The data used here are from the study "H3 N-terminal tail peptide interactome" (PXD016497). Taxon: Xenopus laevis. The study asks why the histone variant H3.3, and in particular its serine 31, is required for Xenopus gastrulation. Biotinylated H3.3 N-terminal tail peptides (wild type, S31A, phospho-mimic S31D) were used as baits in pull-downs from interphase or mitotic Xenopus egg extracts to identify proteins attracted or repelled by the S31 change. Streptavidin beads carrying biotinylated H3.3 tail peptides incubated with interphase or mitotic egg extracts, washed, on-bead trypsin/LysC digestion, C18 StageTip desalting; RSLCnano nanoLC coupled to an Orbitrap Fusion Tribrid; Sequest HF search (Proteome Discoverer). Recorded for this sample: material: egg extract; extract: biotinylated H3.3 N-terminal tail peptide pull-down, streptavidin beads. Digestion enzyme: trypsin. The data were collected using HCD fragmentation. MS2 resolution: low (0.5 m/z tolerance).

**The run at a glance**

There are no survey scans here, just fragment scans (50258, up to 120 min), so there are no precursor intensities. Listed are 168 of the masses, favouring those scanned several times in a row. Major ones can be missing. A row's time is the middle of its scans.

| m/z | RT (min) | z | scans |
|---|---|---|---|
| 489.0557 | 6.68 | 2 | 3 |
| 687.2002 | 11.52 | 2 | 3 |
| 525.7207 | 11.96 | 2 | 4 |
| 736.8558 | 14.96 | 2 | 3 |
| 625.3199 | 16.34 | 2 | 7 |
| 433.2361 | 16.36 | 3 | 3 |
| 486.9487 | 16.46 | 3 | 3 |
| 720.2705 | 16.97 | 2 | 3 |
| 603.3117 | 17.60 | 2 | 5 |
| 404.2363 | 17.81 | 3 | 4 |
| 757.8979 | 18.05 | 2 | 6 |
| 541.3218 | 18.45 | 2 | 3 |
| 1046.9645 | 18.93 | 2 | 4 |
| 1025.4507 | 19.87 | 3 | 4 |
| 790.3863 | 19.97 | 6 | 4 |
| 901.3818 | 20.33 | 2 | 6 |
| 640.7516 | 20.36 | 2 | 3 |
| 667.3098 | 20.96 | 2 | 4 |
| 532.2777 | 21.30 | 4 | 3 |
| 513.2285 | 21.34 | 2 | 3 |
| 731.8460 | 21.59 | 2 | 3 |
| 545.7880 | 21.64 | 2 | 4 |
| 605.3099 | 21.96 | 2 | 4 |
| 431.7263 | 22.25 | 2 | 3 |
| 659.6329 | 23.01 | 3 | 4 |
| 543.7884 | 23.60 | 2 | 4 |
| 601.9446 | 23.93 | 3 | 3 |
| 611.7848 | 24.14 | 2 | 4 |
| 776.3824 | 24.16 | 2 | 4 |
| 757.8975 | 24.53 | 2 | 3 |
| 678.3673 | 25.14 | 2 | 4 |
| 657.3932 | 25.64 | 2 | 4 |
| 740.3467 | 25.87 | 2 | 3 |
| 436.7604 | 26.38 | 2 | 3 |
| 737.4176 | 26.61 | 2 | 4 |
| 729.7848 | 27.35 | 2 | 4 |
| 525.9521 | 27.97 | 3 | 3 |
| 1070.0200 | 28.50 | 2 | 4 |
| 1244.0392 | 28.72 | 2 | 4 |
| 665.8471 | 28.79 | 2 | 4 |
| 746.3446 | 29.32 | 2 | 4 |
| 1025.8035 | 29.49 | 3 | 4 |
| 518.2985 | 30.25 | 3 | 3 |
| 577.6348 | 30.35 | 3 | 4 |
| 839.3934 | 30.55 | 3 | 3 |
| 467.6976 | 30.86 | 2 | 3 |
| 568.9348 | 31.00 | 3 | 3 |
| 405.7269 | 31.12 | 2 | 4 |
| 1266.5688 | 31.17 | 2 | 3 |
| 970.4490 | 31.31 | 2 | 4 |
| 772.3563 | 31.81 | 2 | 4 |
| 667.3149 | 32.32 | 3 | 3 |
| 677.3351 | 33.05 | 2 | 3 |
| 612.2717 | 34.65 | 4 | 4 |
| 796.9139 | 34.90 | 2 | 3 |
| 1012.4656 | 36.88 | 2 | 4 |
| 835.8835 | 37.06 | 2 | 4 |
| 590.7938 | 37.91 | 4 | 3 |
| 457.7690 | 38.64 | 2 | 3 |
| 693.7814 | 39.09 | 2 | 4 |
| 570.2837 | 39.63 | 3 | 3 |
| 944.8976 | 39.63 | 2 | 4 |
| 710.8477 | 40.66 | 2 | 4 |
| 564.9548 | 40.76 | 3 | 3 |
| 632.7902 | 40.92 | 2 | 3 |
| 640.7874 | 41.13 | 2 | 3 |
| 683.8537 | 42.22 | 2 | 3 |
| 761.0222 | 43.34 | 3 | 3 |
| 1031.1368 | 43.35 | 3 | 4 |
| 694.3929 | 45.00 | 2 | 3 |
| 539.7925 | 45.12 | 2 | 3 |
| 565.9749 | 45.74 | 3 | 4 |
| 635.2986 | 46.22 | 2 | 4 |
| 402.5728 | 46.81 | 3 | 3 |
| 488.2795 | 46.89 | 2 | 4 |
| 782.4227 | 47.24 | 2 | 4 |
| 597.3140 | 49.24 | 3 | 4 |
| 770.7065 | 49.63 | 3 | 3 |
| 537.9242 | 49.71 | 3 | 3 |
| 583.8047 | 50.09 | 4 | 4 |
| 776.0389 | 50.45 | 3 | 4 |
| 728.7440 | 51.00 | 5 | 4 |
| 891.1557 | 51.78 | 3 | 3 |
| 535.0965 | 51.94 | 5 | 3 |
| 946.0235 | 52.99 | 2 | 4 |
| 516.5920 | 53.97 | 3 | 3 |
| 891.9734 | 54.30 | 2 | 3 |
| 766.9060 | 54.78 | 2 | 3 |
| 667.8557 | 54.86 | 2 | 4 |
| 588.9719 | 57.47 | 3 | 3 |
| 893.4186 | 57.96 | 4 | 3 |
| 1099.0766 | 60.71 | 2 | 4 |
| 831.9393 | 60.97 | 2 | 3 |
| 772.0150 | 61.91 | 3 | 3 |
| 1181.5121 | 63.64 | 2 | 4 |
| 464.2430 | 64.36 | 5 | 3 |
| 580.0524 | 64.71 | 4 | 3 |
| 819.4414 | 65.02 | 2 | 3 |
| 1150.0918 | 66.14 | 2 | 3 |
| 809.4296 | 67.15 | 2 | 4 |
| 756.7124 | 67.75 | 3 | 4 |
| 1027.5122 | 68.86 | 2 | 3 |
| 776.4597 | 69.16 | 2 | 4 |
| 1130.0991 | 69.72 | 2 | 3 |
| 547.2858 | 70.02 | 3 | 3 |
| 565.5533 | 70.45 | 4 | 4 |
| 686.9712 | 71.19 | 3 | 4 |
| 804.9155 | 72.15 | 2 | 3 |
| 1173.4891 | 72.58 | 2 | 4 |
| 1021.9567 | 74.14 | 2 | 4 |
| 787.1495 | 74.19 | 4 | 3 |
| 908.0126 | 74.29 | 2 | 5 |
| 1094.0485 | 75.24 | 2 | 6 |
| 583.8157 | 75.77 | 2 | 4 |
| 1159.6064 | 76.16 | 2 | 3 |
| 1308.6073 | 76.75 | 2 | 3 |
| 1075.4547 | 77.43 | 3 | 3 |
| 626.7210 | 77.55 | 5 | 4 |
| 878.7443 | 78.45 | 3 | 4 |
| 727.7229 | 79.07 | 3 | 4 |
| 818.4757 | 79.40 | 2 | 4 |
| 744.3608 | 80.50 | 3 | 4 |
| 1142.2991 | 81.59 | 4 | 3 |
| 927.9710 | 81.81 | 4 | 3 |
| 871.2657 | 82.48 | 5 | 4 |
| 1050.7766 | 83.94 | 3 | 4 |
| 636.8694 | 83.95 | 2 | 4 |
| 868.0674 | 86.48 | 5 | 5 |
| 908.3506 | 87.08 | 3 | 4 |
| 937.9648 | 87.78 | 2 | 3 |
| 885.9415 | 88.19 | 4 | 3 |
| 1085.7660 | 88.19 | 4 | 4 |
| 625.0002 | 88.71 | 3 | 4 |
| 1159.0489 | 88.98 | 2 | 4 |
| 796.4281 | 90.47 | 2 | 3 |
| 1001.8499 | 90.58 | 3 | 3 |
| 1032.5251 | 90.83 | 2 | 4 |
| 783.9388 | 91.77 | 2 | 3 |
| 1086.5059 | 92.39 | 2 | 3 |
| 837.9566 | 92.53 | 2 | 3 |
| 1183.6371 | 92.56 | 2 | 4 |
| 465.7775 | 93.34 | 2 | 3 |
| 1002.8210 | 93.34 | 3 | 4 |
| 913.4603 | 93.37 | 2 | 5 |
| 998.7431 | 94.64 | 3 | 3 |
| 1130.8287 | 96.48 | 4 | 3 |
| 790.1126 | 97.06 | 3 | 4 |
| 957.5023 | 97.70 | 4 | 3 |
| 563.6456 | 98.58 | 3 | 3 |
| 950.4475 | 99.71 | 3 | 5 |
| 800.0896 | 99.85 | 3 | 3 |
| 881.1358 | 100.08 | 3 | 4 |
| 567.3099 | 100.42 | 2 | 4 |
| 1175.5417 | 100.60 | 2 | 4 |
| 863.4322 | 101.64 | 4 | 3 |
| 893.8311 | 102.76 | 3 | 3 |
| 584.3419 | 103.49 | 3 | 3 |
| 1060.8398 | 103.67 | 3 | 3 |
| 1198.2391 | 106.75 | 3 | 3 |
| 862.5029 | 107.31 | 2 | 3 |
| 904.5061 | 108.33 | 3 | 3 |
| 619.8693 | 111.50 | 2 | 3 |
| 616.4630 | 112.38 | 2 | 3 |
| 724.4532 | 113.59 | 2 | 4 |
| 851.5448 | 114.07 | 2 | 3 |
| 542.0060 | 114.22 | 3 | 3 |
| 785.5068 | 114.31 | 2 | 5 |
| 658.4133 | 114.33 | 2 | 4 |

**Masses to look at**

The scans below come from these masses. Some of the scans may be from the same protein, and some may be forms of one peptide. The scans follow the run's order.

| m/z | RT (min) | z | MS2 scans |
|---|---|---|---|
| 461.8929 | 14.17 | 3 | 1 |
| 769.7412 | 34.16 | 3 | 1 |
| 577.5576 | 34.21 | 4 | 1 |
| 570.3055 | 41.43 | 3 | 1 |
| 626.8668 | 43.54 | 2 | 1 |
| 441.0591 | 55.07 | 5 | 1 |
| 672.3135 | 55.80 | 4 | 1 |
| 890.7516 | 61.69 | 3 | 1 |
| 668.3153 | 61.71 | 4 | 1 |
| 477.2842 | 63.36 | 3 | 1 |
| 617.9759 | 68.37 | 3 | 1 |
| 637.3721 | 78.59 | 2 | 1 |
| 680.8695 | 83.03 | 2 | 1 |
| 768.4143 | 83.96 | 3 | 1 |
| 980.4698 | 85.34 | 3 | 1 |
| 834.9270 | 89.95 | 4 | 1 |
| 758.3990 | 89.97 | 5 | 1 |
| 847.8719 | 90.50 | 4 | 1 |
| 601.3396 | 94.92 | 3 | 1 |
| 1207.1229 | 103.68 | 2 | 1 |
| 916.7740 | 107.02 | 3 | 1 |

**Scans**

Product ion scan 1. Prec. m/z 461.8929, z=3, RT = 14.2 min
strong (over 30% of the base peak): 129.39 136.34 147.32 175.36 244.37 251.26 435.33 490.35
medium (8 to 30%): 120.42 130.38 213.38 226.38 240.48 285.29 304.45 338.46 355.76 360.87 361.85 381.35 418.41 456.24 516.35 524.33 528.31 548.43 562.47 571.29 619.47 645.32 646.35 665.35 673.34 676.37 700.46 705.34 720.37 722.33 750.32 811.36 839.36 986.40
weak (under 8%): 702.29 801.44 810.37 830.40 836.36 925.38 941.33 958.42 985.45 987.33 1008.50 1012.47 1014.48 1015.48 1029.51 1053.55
Likeliest peptide: not identified

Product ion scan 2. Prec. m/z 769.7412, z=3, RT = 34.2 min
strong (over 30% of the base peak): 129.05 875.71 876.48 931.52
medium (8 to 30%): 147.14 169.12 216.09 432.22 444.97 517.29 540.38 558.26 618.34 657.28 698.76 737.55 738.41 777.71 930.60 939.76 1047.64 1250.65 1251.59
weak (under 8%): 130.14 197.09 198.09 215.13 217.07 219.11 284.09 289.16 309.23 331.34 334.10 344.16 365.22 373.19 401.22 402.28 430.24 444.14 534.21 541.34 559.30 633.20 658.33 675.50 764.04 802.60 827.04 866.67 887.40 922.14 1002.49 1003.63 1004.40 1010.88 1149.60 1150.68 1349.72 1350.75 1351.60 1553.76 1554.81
Likeliest peptide: LTSKQPVGFVTFDNRAGAEAAK
Certainty: confident, 99%
Protein: RNA-binding protein with multiple splicing 2 (rbpms2, Q9YGP5)
Fragment ions: {"y17^2+": 875.71, "y1-18": 129.05, "b5": 558.26, "b4^2+": 216.09, "y15^2+": 777.71, "a9 or y18-18^2+": 930.60, "y18^2+": 939.76, "y20^3+": 698.76, "y12": 1250.65, "b5-18": 540.38, "y1": 147.14, "b7-17": 737.55, "a4": 402.28, "y16^2+": 827.04, "b5 iso1": 559.30, "y3": 289.16, "y13^2+": 675.50, "b3-18": 284.09, "p-18^3+": 764.04, "y4-17": 401.22, "b2-18": 197.09, "b4": 430.24, "y9": 887.40, "y10": 1002.49, "b2": 215.13, "y13": 1349.72, "y7^2+": 309.23, "y13 iso1": 1350.75, "y11": 1149.60, "y15": 1553.76}

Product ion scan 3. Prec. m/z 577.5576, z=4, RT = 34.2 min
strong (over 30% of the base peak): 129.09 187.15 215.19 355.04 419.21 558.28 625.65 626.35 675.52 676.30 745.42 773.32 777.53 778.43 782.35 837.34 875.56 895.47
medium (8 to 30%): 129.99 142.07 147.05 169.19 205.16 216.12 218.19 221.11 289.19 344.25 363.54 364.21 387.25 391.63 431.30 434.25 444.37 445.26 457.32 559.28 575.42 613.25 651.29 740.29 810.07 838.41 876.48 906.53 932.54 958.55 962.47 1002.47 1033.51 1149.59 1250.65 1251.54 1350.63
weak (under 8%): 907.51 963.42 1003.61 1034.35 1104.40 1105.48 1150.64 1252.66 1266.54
Same neutral mass as scan 2, at another charge and at about the same time. The peaks in common include that scan's y1, y3, y10, y11, y12, y13^2+, y15^2+ and y17^2+.
Likeliest peptide: LTSKQPVGFVTFDNRAGAEAAK
Certainty: confident, 99%
Protein: RNA-binding protein with multiple splicing 2 (rbpms2, Q9YGP5)
Fragment ions: {"y12^2+": 625.65, "y15^2+": 777.53, "y1-18": 129.09, "y13^2+": 675.52, "y17^2+": 875.56, "y8": 773.32, "b2": 215.19, "b5": 558.28, "a2": 187.15, "y1": 147.05, "y9^2+": 444.37, "y8^2+": 387.25, "y11^2+": 575.42, "y2": 218.19, "y10": 1002.47, "y3": 289.19, "b9": 958.55, "y12": 1250.65, "y11": 1149.59, "y12 iso1": 1251.54, "y11 iso1": 1150.64}

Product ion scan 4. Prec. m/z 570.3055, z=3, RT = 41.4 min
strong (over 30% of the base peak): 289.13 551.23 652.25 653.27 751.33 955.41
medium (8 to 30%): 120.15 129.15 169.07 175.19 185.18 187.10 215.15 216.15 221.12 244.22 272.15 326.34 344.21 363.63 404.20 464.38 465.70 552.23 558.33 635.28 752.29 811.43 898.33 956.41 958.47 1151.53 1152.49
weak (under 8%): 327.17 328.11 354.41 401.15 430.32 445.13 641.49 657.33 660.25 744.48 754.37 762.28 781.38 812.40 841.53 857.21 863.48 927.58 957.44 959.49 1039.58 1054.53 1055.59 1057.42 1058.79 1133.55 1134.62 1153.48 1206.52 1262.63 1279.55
Compared with scan 3, the neutral mass is about 598.31 Da lighter. Shared peaks include that scan's b2, b5 and b9. Moved by the same mass: that scan's y8 to 175.19 (y1 here), y10 to 404.20 (y3 here), y11 to 551.23 (y4 here), y12 to 652.25 (y5 here).
Likeliest peptide: LTSKQPVGFVTFDNR
Certainty: confident, 99%
Protein: RNA-binding protein with multiple splicing 2 (rbpms2, Q9YGP5)
Fragment ions: {"y5": 652.25, "y2": 289.13, "y8": 955.41, "y4": 551.23, "y6": 751.33, "y5 iso1": 653.27, "a2": 187.10, "y10": 1151.53, "y2-17": 272.15, "y8 iso1": 956.41, "b5": 558.33, "immonium F": 120.15, "b2": 215.15, "y10 iso1": 1152.49, "b9": 958.47, "y1": 175.19, "y3": 404.20, "y4 iso1": 552.23, "b8": 811.43, "y6 iso1": 752.29, "y7": 898.33, "y5-17": 635.28, "b8 iso1": 812.40, "b9 iso1": 959.49, "b7": 754.37, "b4": 430.32, "y10-17": 1134.62, "y10-18": 1133.55, "y11-17": 1262.63, "y9": 1054.53, "y11": 1279.55, "b10-18": 1039.58}

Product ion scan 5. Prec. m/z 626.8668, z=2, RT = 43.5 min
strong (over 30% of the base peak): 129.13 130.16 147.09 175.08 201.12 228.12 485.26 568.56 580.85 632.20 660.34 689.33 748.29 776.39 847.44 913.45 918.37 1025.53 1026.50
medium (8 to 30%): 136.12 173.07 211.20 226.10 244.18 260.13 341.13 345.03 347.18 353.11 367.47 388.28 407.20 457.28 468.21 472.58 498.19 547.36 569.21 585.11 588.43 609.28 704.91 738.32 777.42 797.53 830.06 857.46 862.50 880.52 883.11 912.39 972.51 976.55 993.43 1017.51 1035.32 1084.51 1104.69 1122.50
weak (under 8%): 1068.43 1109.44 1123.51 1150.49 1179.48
Likeliest peptide: VQIDHISSLIK
Certainty: confident, 99%
Protein: PCI domain-containing protein (XELAEV_18046070mg, A0A974BSZ1)
Fragment ions: {"b7-17": 776.39, "b6-17": 689.33, "y1-18": 129.13, "b2": 228.12, "y9": 1025.53, "y1": 147.09, "y6": 660.34, "y5": 547.36, "y7": 797.53, "b2-17": 211.20, "y8": 912.39, "b7-17 iso1": 777.42, "b3": 341.13, "b9-17": 976.55, "b8-18": 862.50, "y2": 260.13, "b9": 993.43, "b8": 880.52}

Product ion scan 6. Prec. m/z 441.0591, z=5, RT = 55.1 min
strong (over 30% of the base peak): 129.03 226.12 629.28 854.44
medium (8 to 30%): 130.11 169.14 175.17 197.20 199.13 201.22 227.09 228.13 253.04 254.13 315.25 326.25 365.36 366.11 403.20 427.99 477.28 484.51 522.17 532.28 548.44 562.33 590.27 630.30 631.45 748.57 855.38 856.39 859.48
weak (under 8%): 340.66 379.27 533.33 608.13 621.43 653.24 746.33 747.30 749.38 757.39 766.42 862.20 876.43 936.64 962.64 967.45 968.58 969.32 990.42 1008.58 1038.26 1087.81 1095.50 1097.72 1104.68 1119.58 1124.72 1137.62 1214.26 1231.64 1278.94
Likeliest peptide: VQIDHISSLIKLPKPEVER
Certainty: confident, 99%
Protein: PCI domain-containing protein (XELAEV_18046070mg, A0A974BSZ1)
Fragment ions: {"y5": 629.28, "y7": 854.44, "y5 iso1": 630.30, "y5^2+": 315.25, "y7^2+": 427.99, "y3": 403.20, "y4": 532.28, "y8^2+": 484.51, "y1": 175.17, "y13^2+": 748.57, "y9^2+": 548.44, "y4 iso1": 533.33, "y6^2+": 379.27, "y6": 757.39, "y8": 967.45, "y9": 1095.50}

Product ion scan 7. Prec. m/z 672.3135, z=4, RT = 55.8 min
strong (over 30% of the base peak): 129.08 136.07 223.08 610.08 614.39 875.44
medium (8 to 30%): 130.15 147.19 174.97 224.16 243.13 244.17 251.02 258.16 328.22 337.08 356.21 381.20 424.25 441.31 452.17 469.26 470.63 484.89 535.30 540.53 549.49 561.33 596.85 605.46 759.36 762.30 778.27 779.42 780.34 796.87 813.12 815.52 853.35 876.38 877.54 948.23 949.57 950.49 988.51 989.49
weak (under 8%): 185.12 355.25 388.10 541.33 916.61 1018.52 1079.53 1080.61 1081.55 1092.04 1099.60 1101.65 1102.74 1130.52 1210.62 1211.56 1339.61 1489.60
Likeliest peptide: SYPGVM(ox)HSTNQEEMMAVKDFLQK
Certainty: confident, 98%
Protein: palmitoyl-protein hydrolase (lypla2.S, Q7ZXQ6)
Fragment ions: {"a2": 223.08, "b11^2+": 610.08, "b8": 875.44, "immonium Y": 136.07, "y1-18": 129.08, "b8 iso1": 876.38, "y1": 147.19, "y6": 778.27, "b2": 251.02, "y2-17": 258.16, "y4": 535.30, "y9^2+": 540.53, "y3": 388.10, "y9": 1079.53, "y17^2+": 1018.52, "y9 iso1": 1080.61, "y10": 1210.62, "y18^2+": 1092.04, "y11": 1339.61}

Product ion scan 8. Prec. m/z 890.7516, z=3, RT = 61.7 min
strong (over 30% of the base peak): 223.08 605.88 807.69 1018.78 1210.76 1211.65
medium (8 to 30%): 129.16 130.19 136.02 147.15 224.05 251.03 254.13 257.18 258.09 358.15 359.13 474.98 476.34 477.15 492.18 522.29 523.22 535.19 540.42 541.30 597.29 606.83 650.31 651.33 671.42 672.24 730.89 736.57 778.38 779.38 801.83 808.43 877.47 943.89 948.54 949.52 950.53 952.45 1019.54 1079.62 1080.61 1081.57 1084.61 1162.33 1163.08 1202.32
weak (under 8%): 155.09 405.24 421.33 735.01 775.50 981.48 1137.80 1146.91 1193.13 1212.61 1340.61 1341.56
Against scan 7, this peptide measures about 15.99 Da lighter. Shared peaks include scan 7's b2, y1, y4, y6, y9, y9^2+ and y17^2+.
Likeliest peptide: SYPGVMHSTNQEEMMAVKDFLQK
Certainty: confident, 99%
Protein: palmitoyl-protein hydrolase (lypla2.S, Q7ZXQ6)
Fragment ions: {"y21^3+": 807.69, "a2": 223.08, "y21^2+ or y10": 1210.76, "y10^2+": 605.88, "y17^2+": 1018.78, "y6": 778.38, "y7": 877.47, "y4": 535.19, "y8": 948.54, "y9": 1079.62, "y1": 147.15, "y9^2+": 540.42, "y20^2+": 1162.33, "y6 iso1": 779.38, "y2-17": 258.09, "y5": 650.31, "y8^2+": 474.98, "y2-18": 257.18, "immonium Y": 136.02, "b2": 251.03, "b13^2+": 730.89, "y12^2+": 735.01, "b4": 405.24}

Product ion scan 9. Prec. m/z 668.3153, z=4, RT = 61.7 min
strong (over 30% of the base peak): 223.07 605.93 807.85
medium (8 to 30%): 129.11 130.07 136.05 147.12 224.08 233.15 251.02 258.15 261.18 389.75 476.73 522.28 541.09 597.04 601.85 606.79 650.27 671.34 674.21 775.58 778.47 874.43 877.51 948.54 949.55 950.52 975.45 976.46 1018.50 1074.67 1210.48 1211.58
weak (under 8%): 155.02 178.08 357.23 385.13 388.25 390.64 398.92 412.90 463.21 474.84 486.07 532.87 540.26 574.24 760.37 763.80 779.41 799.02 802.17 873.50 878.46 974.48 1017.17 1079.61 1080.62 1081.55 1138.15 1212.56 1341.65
Same neutral mass as scan 8, at another charge and at about the same time. The peaks in common include scan 8's y7, y8, y8^2+, y9, y9^2+, y10^2+, y17^2+ and y21^3+.
Likeliest peptide: SYPGVMHSTNQEEMMAVKDFLQK
Certainty: confident, 99%
Protein: palmitoyl-protein hydrolase (lypla2.S, Q7ZXQ6)
Fragment ions: {"a2": 223.07, "y10^2+": 605.93, "y21^3+": 807.85, "y1-18": 129.11, "b2-18": 233.15, "immonium Y": 136.05, "b11^2+": 601.85, "y6": 778.47, "y1": 147.12, "y8": 948.54, "y10 or y21^2+": 1210.48, "b2": 251.02, "y2-17": 258.15, "y6^2+": 389.75, "y5": 650.27, "y7": 877.51, "y17^2+": 1018.50, "y8^2+": 474.84, "y9^2+": 540.26, "y9": 1079.61, "y6-18": 760.37, "y6 iso1": 779.41, "y13^2+": 799.02, "y3": 388.25}

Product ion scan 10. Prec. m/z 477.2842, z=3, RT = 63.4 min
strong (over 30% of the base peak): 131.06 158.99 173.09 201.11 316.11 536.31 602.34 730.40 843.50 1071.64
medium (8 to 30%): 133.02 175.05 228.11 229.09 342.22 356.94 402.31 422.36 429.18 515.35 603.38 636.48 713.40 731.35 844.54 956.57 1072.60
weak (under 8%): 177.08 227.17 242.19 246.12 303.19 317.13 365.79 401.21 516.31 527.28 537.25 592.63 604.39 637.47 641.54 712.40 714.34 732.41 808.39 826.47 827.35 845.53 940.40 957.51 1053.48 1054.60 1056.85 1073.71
Likeliest peptide: SASIDILQSIVKR
Certainty: confident, 99%
Protein: PCI domain-containing protein (XELAEV_18046070mg, A0A974BSZ1)
Fragment ions: {"a2": 131.06, "y7": 843.50, "y5": 602.34, "y6": 730.40, "b2": 158.99, "y9^2+": 536.31, "y9": 1071.64, "y7^2+": 422.36, "y7 iso1": 844.54, "y1": 175.05, "y6 iso1": 731.35, "y5 iso1": 603.38, "y11^2+": 636.48, "y3": 402.31, "b3-18": 228.11, "y8": 956.57, "y9 iso1": 1072.60, "y6-17": 713.40, "y4": 515.35, "y2": 303.19, "b3": 246.12, "y8 iso1": 957.51, "y9-18^2+": 527.28, "y6-18": 712.40, "y7-17": 826.47, "y6^2+": 365.79, "y6-17 iso1": 714.34, "y4 iso1": 516.31, "y7-17 iso1": 827.35, "y9-17": 1054.60}

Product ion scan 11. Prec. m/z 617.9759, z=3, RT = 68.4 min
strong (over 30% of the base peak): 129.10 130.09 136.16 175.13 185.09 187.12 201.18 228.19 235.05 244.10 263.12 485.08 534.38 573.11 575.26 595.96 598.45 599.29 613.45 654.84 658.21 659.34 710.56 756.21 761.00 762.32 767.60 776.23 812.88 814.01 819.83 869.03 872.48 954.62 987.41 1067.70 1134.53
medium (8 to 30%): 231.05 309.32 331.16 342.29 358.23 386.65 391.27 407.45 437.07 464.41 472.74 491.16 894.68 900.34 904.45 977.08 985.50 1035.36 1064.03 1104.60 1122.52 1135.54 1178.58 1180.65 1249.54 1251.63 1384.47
Likeliest peptide: VQFDIDFDTLPREEK
Certainty: confident, 99%
Protein: E3 ubiquitin-protein ligase RNF213 isoform X1 (LOC108699444, A0A8J1LJB5)
Fragment ions: {"y1-18": 129.10, "y5": 658.21, "b2": 228.19, "y8": 987.41, "y13^2+": 812.88, "y7": 872.48, "y9": 1134.53, "y7^2+": 437.07, "b8^2+": 491.16, "y10": 1249.54, "b3-17": 358.23, "y9 iso1": 1135.54}

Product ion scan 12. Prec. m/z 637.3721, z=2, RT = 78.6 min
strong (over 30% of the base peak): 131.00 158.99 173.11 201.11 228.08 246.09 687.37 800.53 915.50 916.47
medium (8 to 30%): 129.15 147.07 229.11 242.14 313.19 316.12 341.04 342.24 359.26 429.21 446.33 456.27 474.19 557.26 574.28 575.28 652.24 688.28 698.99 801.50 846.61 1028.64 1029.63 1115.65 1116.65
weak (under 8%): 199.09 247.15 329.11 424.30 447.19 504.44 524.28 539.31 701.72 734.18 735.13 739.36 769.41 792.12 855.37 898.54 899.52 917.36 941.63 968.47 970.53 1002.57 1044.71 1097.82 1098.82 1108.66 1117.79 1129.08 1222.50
Against scan 10, this peptide measures about 156.10 Da lighter. The peaks in common include scan 10's b2. Moved by the same mass: scan 10's y2 to 147.07 (y1 here), y5 to 446.33 (y4 here), y6 to 574.28 (y5 here), y7 to 687.37 (y6 here), y8 to 800.53 (y7 here).
Likeliest peptide: SASIDILQSIVK
Certainty: confident, 99%
Protein: PCI domain-containing protein (XELAEV_18046070mg, A0A974BSZ1)
Fragment ions: {"y8": 915.50, "y8 iso1": 916.47, "y6": 687.37, "b2": 158.99, "b3 or y2": 246.09, "a2": 131.00, "b3-18 or y2-18": 228.08, "y7": 800.53, "y10": 1115.65, "y7 iso1": 801.50, "y4": 446.33, "y6 iso1": 688.28, "y5": 574.28, "y9": 1028.64, "y1": 147.07, "y1-18": 129.15, "y3 or b4": 359.26, "b4-18": 341.04, "y9 iso1": 1029.63, "y5-17": 557.26, "b5-18": 456.27, "b5": 474.19, "y4-17": 429.21, "y4 iso1": 447.19}

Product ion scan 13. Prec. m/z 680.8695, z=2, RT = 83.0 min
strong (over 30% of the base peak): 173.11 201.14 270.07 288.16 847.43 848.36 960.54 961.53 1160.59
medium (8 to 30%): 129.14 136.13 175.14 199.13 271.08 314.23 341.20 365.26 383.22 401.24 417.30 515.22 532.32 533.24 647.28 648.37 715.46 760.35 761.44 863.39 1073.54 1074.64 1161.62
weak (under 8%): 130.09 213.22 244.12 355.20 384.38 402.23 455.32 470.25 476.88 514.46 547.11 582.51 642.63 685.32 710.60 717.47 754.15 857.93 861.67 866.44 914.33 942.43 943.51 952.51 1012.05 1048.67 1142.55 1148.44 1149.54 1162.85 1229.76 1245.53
Likeliest peptide: SLSLLSLDDIER
Certainty: confident, 99%
Protein: Ubiquitin-like protein 4A (ubl4a, Q0D261)
Fragment ions: {"y7": 847.43, "a2": 173.11, "y8": 960.54, "b2": 201.14, "y7 iso1": 848.36, "b3-18": 270.07, "y8 iso1": 961.53, "b3": 288.16, "y10": 1160.59, "y6": 760.35, "y10 iso1": 1161.62, "y1": 175.14, "b4-18": 383.22, "y9": 1073.54, "y5": 647.28, "y4": 532.32, "y3": 417.30, "y4-17": 515.22, "y6 iso1": 761.44, "b4": 401.24, "y9 iso1": 1074.64, "y4 iso1": 533.24, "b4-18 iso1": 384.38, "b5": 514.46, "y8-17": 943.51, "y8-18": 942.43, "y10-18": 1142.55}

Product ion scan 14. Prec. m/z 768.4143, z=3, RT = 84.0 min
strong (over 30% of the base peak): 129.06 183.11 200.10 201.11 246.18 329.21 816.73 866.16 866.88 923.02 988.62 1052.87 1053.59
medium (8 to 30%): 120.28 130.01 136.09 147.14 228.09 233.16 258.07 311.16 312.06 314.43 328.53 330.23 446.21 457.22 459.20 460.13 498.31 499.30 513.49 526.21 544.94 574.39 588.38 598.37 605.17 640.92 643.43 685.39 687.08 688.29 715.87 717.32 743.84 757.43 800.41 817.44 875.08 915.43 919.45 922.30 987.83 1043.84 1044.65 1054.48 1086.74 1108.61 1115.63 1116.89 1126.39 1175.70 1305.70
Against scan 12, this peptide measures about 1029.49 Da heavier. Recurring here: scan 12's y1, y4, y5, y7, y8 and y10.
Likeliest peptide: AQEMLVSDRSASIDILQSIVK
Certainty: confident, 99%
Protein: PCI domain-containing protein (XELAEV_18046070mg, A0A974BSZ1)
Fragment ions: {"y19^2+": 1052.87, "y16^2+": 866.16, "y17^2+": 923.02, "b2": 200.10, "y15^2+": 816.73, "y1-18": 129.06, "b2-17": 183.11, "b3": 329.21, "y2": 246.18, "y7": 800.41, "y8": 915.43, "y1": 147.14, "y4": 446.21, "y13^2+": 715.87, "b3-18": 311.16, "y2-18": 228.09, "y15^3+": 544.94, "y20^2+": 1116.89, "y5": 574.39, "y10": 1115.63}

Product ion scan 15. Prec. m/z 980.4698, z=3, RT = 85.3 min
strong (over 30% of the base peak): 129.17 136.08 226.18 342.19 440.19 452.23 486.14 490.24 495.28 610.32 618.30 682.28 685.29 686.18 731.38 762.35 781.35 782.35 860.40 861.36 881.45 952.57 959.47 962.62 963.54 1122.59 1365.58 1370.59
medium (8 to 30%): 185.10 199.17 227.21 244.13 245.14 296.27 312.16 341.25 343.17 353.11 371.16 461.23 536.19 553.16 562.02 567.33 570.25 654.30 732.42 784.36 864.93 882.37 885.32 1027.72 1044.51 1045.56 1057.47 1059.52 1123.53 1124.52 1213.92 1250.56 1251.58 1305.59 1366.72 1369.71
Likeliest peptide: LLKDYEPQPEDFVDQYVELQGEER
Certainty: confident, 99%
Protein: MGC83295 protein (nup205.S, Q642R6)
Fragment ions: {"y7": 860.40, "y8": 959.47, "b6": 762.35, "y7 iso1": 861.36, "y6": 731.38, "y9": 1122.59, "y4": 490.24, "y5": 618.30, "y11": 1365.58, "immonium Y": 136.08, "y9 iso1": 1123.53, "y11 iso1": 1366.72, "a2": 199.17, "y10": 1250.56, "y9^2+": 562.02}

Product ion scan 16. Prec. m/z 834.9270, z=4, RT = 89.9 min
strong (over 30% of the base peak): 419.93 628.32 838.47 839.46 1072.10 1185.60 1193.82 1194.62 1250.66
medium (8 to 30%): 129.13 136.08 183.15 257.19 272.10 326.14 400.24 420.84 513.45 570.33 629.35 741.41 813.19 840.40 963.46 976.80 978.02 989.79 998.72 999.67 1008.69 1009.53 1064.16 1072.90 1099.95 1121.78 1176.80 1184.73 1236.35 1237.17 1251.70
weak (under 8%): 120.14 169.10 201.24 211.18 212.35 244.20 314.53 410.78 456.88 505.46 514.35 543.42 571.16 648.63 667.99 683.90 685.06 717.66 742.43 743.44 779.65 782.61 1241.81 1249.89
Likeliest peptide: SDTEHNNNNIEEEVRTLFVSGLPIDIKPR
Certainty: confident, 99%
Protein: RNA-binding protein with multiple splicing 2 (rbpms2, Q9YGP5)
Fragment ions: {"y7^2+": 419.93, "y7": 838.47, "b21^2+": 1193.82, "y7 iso1": 839.46, "b18^2+": 1072.10, "y5": 628.32, "b17^2+": 998.72, "b21-18^2+": 1184.73, "b19^2+": 1121.78, "y5 iso1": 629.35, "y6": 741.41, "b14^2+": 813.19, "b10^2+": 570.33, "y3": 400.24, "y19^2+": 1099.95, "y9": 1008.69, "y2": 272.10, "y4^2+": 257.19, "y6 iso1": 742.43, "b8^2+": 456.88, "immonium F": 120.14}

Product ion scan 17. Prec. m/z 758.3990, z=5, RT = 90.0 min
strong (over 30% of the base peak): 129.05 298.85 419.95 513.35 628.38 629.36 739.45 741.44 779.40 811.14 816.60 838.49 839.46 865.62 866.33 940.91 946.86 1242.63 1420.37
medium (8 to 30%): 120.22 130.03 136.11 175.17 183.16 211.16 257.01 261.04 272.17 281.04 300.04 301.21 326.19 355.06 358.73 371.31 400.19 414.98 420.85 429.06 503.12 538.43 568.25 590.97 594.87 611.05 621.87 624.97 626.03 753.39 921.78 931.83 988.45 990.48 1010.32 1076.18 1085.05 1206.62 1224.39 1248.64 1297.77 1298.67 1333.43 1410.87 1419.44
Likeliest peptide: (ac)-SGLKPETEHNNNNIEEEVRTLFVSGLPIDIKPR
Certainty: probable, 90%
Protein: a variant or close relative of RNA-binding protein with multiple splicing 2 (rbpms2, Q9YGP5)
Fragment ions: {"y7": 838.49, "y7^2+": 419.95, "b22^3+": 865.62, "y5": 628.38, "b25^3+": 946.86, "b21^3+": 816.60, "y7 iso1": 839.46, "b8-18": 866.33, "y4": 513.35, "b13^2+": 739.45, "y6": 741.44, "y5 iso1": 629.36, "y2": 272.17, "b25^2+": 1419.44, "y3": 400.19, "b21^2+": 1224.39, "y6^2+": 371.31, "immonium F": 120.22, "b22^2+": 1297.77, "y1": 175.17, "b10^2+": 568.25}

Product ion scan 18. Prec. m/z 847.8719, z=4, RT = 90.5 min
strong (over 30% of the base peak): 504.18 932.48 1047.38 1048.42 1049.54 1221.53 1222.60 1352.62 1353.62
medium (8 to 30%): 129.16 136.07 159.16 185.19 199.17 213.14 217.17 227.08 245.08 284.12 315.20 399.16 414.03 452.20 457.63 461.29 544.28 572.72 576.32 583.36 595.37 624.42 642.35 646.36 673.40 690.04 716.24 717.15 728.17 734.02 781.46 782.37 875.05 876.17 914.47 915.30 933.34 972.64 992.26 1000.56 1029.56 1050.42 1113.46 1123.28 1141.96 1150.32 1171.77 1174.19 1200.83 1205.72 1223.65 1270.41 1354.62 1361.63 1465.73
Likeliest peptide: no peptide assigned

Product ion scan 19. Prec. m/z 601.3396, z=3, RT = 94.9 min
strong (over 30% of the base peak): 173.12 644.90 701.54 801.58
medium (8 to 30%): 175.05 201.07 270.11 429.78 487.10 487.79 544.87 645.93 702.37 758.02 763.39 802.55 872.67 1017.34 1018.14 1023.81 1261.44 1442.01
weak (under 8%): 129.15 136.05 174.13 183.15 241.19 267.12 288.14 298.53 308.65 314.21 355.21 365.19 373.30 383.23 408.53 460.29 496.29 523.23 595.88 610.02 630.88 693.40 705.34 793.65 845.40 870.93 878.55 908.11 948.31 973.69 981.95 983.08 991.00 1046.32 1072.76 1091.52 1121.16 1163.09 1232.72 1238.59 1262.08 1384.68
Compared with scan 13, this peptide measures about 441.27 Da heavier. Recurring here: scan 13's b2, b3 and y1. Moved by the same mass: scan 13's y4 to 973.69 (y8 here).
Likeliest peptide: SLSLLSLDDIERLATR
Certainty: confident, 99%
Protein: Ubiquitin-like protein 4A (ubl4a, Q0D261)
Fragment ions: {"y14^2+": 801.58, "y12^2+": 701.54, "y11^2+": 644.90, "a2": 173.12, "b2": 201.07, "y13^2+": 758.02, "y8^2+": 487.10, "y7^2+": 429.78, "y1": 175.05, "y9^2+": 544.87, "b3-18": 270.11, "b3": 288.14, "b4-18": 383.23, "b2-18": 183.15, "y8": 973.69, "b5-18": 496.29, "y4": 460.29, "y12-17": 1384.68, "y5^2+": 308.65}

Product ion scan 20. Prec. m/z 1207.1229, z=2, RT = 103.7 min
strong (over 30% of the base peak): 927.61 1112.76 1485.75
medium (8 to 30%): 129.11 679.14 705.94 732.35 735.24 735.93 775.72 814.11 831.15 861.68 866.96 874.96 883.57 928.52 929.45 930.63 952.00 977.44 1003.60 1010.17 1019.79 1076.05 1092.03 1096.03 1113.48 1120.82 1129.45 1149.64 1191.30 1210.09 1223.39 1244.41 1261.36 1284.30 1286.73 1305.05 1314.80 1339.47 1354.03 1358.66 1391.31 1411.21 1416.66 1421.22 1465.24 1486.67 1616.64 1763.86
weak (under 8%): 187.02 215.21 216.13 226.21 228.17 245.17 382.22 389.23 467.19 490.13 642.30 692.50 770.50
Likeliest peptide: no confident match

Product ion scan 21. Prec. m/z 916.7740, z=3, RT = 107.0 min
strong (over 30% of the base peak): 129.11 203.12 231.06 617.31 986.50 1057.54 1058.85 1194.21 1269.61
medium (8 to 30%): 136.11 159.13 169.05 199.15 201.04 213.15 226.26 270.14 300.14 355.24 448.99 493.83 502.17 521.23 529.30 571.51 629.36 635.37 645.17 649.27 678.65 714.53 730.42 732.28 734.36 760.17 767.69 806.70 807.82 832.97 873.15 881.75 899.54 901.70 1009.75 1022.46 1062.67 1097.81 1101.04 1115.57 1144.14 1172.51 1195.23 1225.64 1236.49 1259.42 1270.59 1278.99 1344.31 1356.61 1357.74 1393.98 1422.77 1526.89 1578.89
Likeliest peptide: MVMPAWFDLMGLSPDAPEDEAGIKK
Certainty: probable, 90%
Protein: palmitoyl-protein hydrolase (lypla2.S, Q7ZXQ6)
Fragment ions: {"y12": 1269.61, "a2": 203.12, "b2": 231.06, "y9": 986.50, "y10": 1057.54, "y1-18": 129.11, "y22^2+": 1194.21, "b16^2+": 881.75, "y13": 1356.61, "y12 iso1": 1270.59, "y12^2+": 635.37, "y18^3+": 629.36, "b2-18": 213.15, "y19^3+ or y13^2+": 678.65, "y20-18^2+": 1101.04, "a5": 502.17, "y11": 1172.51, "y24^3+ or b16-18^2+": 873.15, "y13 iso1": 1357.74, "immonium W": 159.13, "y9^2+": 493.83, "y10^2+": 529.30}

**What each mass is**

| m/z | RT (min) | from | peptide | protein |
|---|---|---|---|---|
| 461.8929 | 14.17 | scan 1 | no label | - |
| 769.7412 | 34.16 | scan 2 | LTSKQPVGFVTFDNRAGAEAAK | rbpms2 |
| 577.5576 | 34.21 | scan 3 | LTSKQPVGFVTFDNRAGAEAAK | rbpms2 |
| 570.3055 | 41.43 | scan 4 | LTSKQPVGFVTFDNR | rbpms2 |
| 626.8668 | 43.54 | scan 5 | VQIDHISSLIK | PCI domain-containing protein (A0A974BSZ1) |
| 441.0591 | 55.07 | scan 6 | VQIDHISSLIKLPKPEVER | PCI domain-containing protein (A0A974BSZ1) |
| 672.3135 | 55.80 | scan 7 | SYPGVM(ox)HSTNQEEMMAVKDFLQK | lypla2.S |
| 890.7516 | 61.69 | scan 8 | SYPGVMHSTNQEEMMAVKDFLQK | lypla2.S |
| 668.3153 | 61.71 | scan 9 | SYPGVMHSTNQEEMMAVKDFLQK | lypla2.S |
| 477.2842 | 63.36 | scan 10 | SASIDILQSIVKR | PCI domain-containing protein (A0A974BSZ1) |
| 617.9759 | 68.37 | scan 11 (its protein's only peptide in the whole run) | VQFDIDFDTLPREEK | E3 ubiquitin-protein ligase RNF213 isoform X1 (A0A8J1LJB5) (rests on one peptide) |
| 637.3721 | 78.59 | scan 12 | SASIDILQSIVK | PCI domain-containing protein (A0A974BSZ1) |
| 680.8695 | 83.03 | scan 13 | SLSLLSLDDIER | ubl4a |
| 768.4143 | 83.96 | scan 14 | AQEMLVSDRSASIDILQSIVK | PCI domain-containing protein (A0A974BSZ1) |
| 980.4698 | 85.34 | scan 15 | LLKDYEPQPEDFVDQYVELQGEER | nup205.S |
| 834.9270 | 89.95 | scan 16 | SDTEHNNNNIEEEVRTLFVSGLPIDIKPR | rbpms2 |
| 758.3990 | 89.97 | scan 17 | (ac)-SGLKPETEHNNNNIEEEVRTLFVSGLPIDIKPR | a variant or close relative of rbpms2 |
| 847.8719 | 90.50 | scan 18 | no label | - |
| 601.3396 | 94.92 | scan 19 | SLSLLSLDDIERLATR | ubl4a |
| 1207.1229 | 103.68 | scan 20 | no label | - |
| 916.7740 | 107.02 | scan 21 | MVMPAWFDLMGLSPDAPEDEAGIKK | lypla2.S |

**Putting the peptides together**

- Scans 2, 3, 4, 16 and 17: 4 peptides of RNA-binding protein with multiple splicing 2 (rbpms2, Q9YGP5) or of its close relatives.
- Scans 5, 6, 10, 12 and 14: 5 peptides of PCI domain-containing protein (XELAEV_18046070mg, A0A974BSZ1). These scans cover residues 12-33 and 345-363 of its 422 residues.
- Scans 7, 8, 9 and 21: 2 peptides of palmitoyl-protein hydrolase (lypla2.S, Q7ZXQ6). These scans cover residues 70-94 and 204-226 of its 231 residues.
- Scans 13 and 19: 2 peptides of Ubiquitin-like protein 4A (ubl4a, Q0D261). These scans cover residues 117-132 of its 148 residues.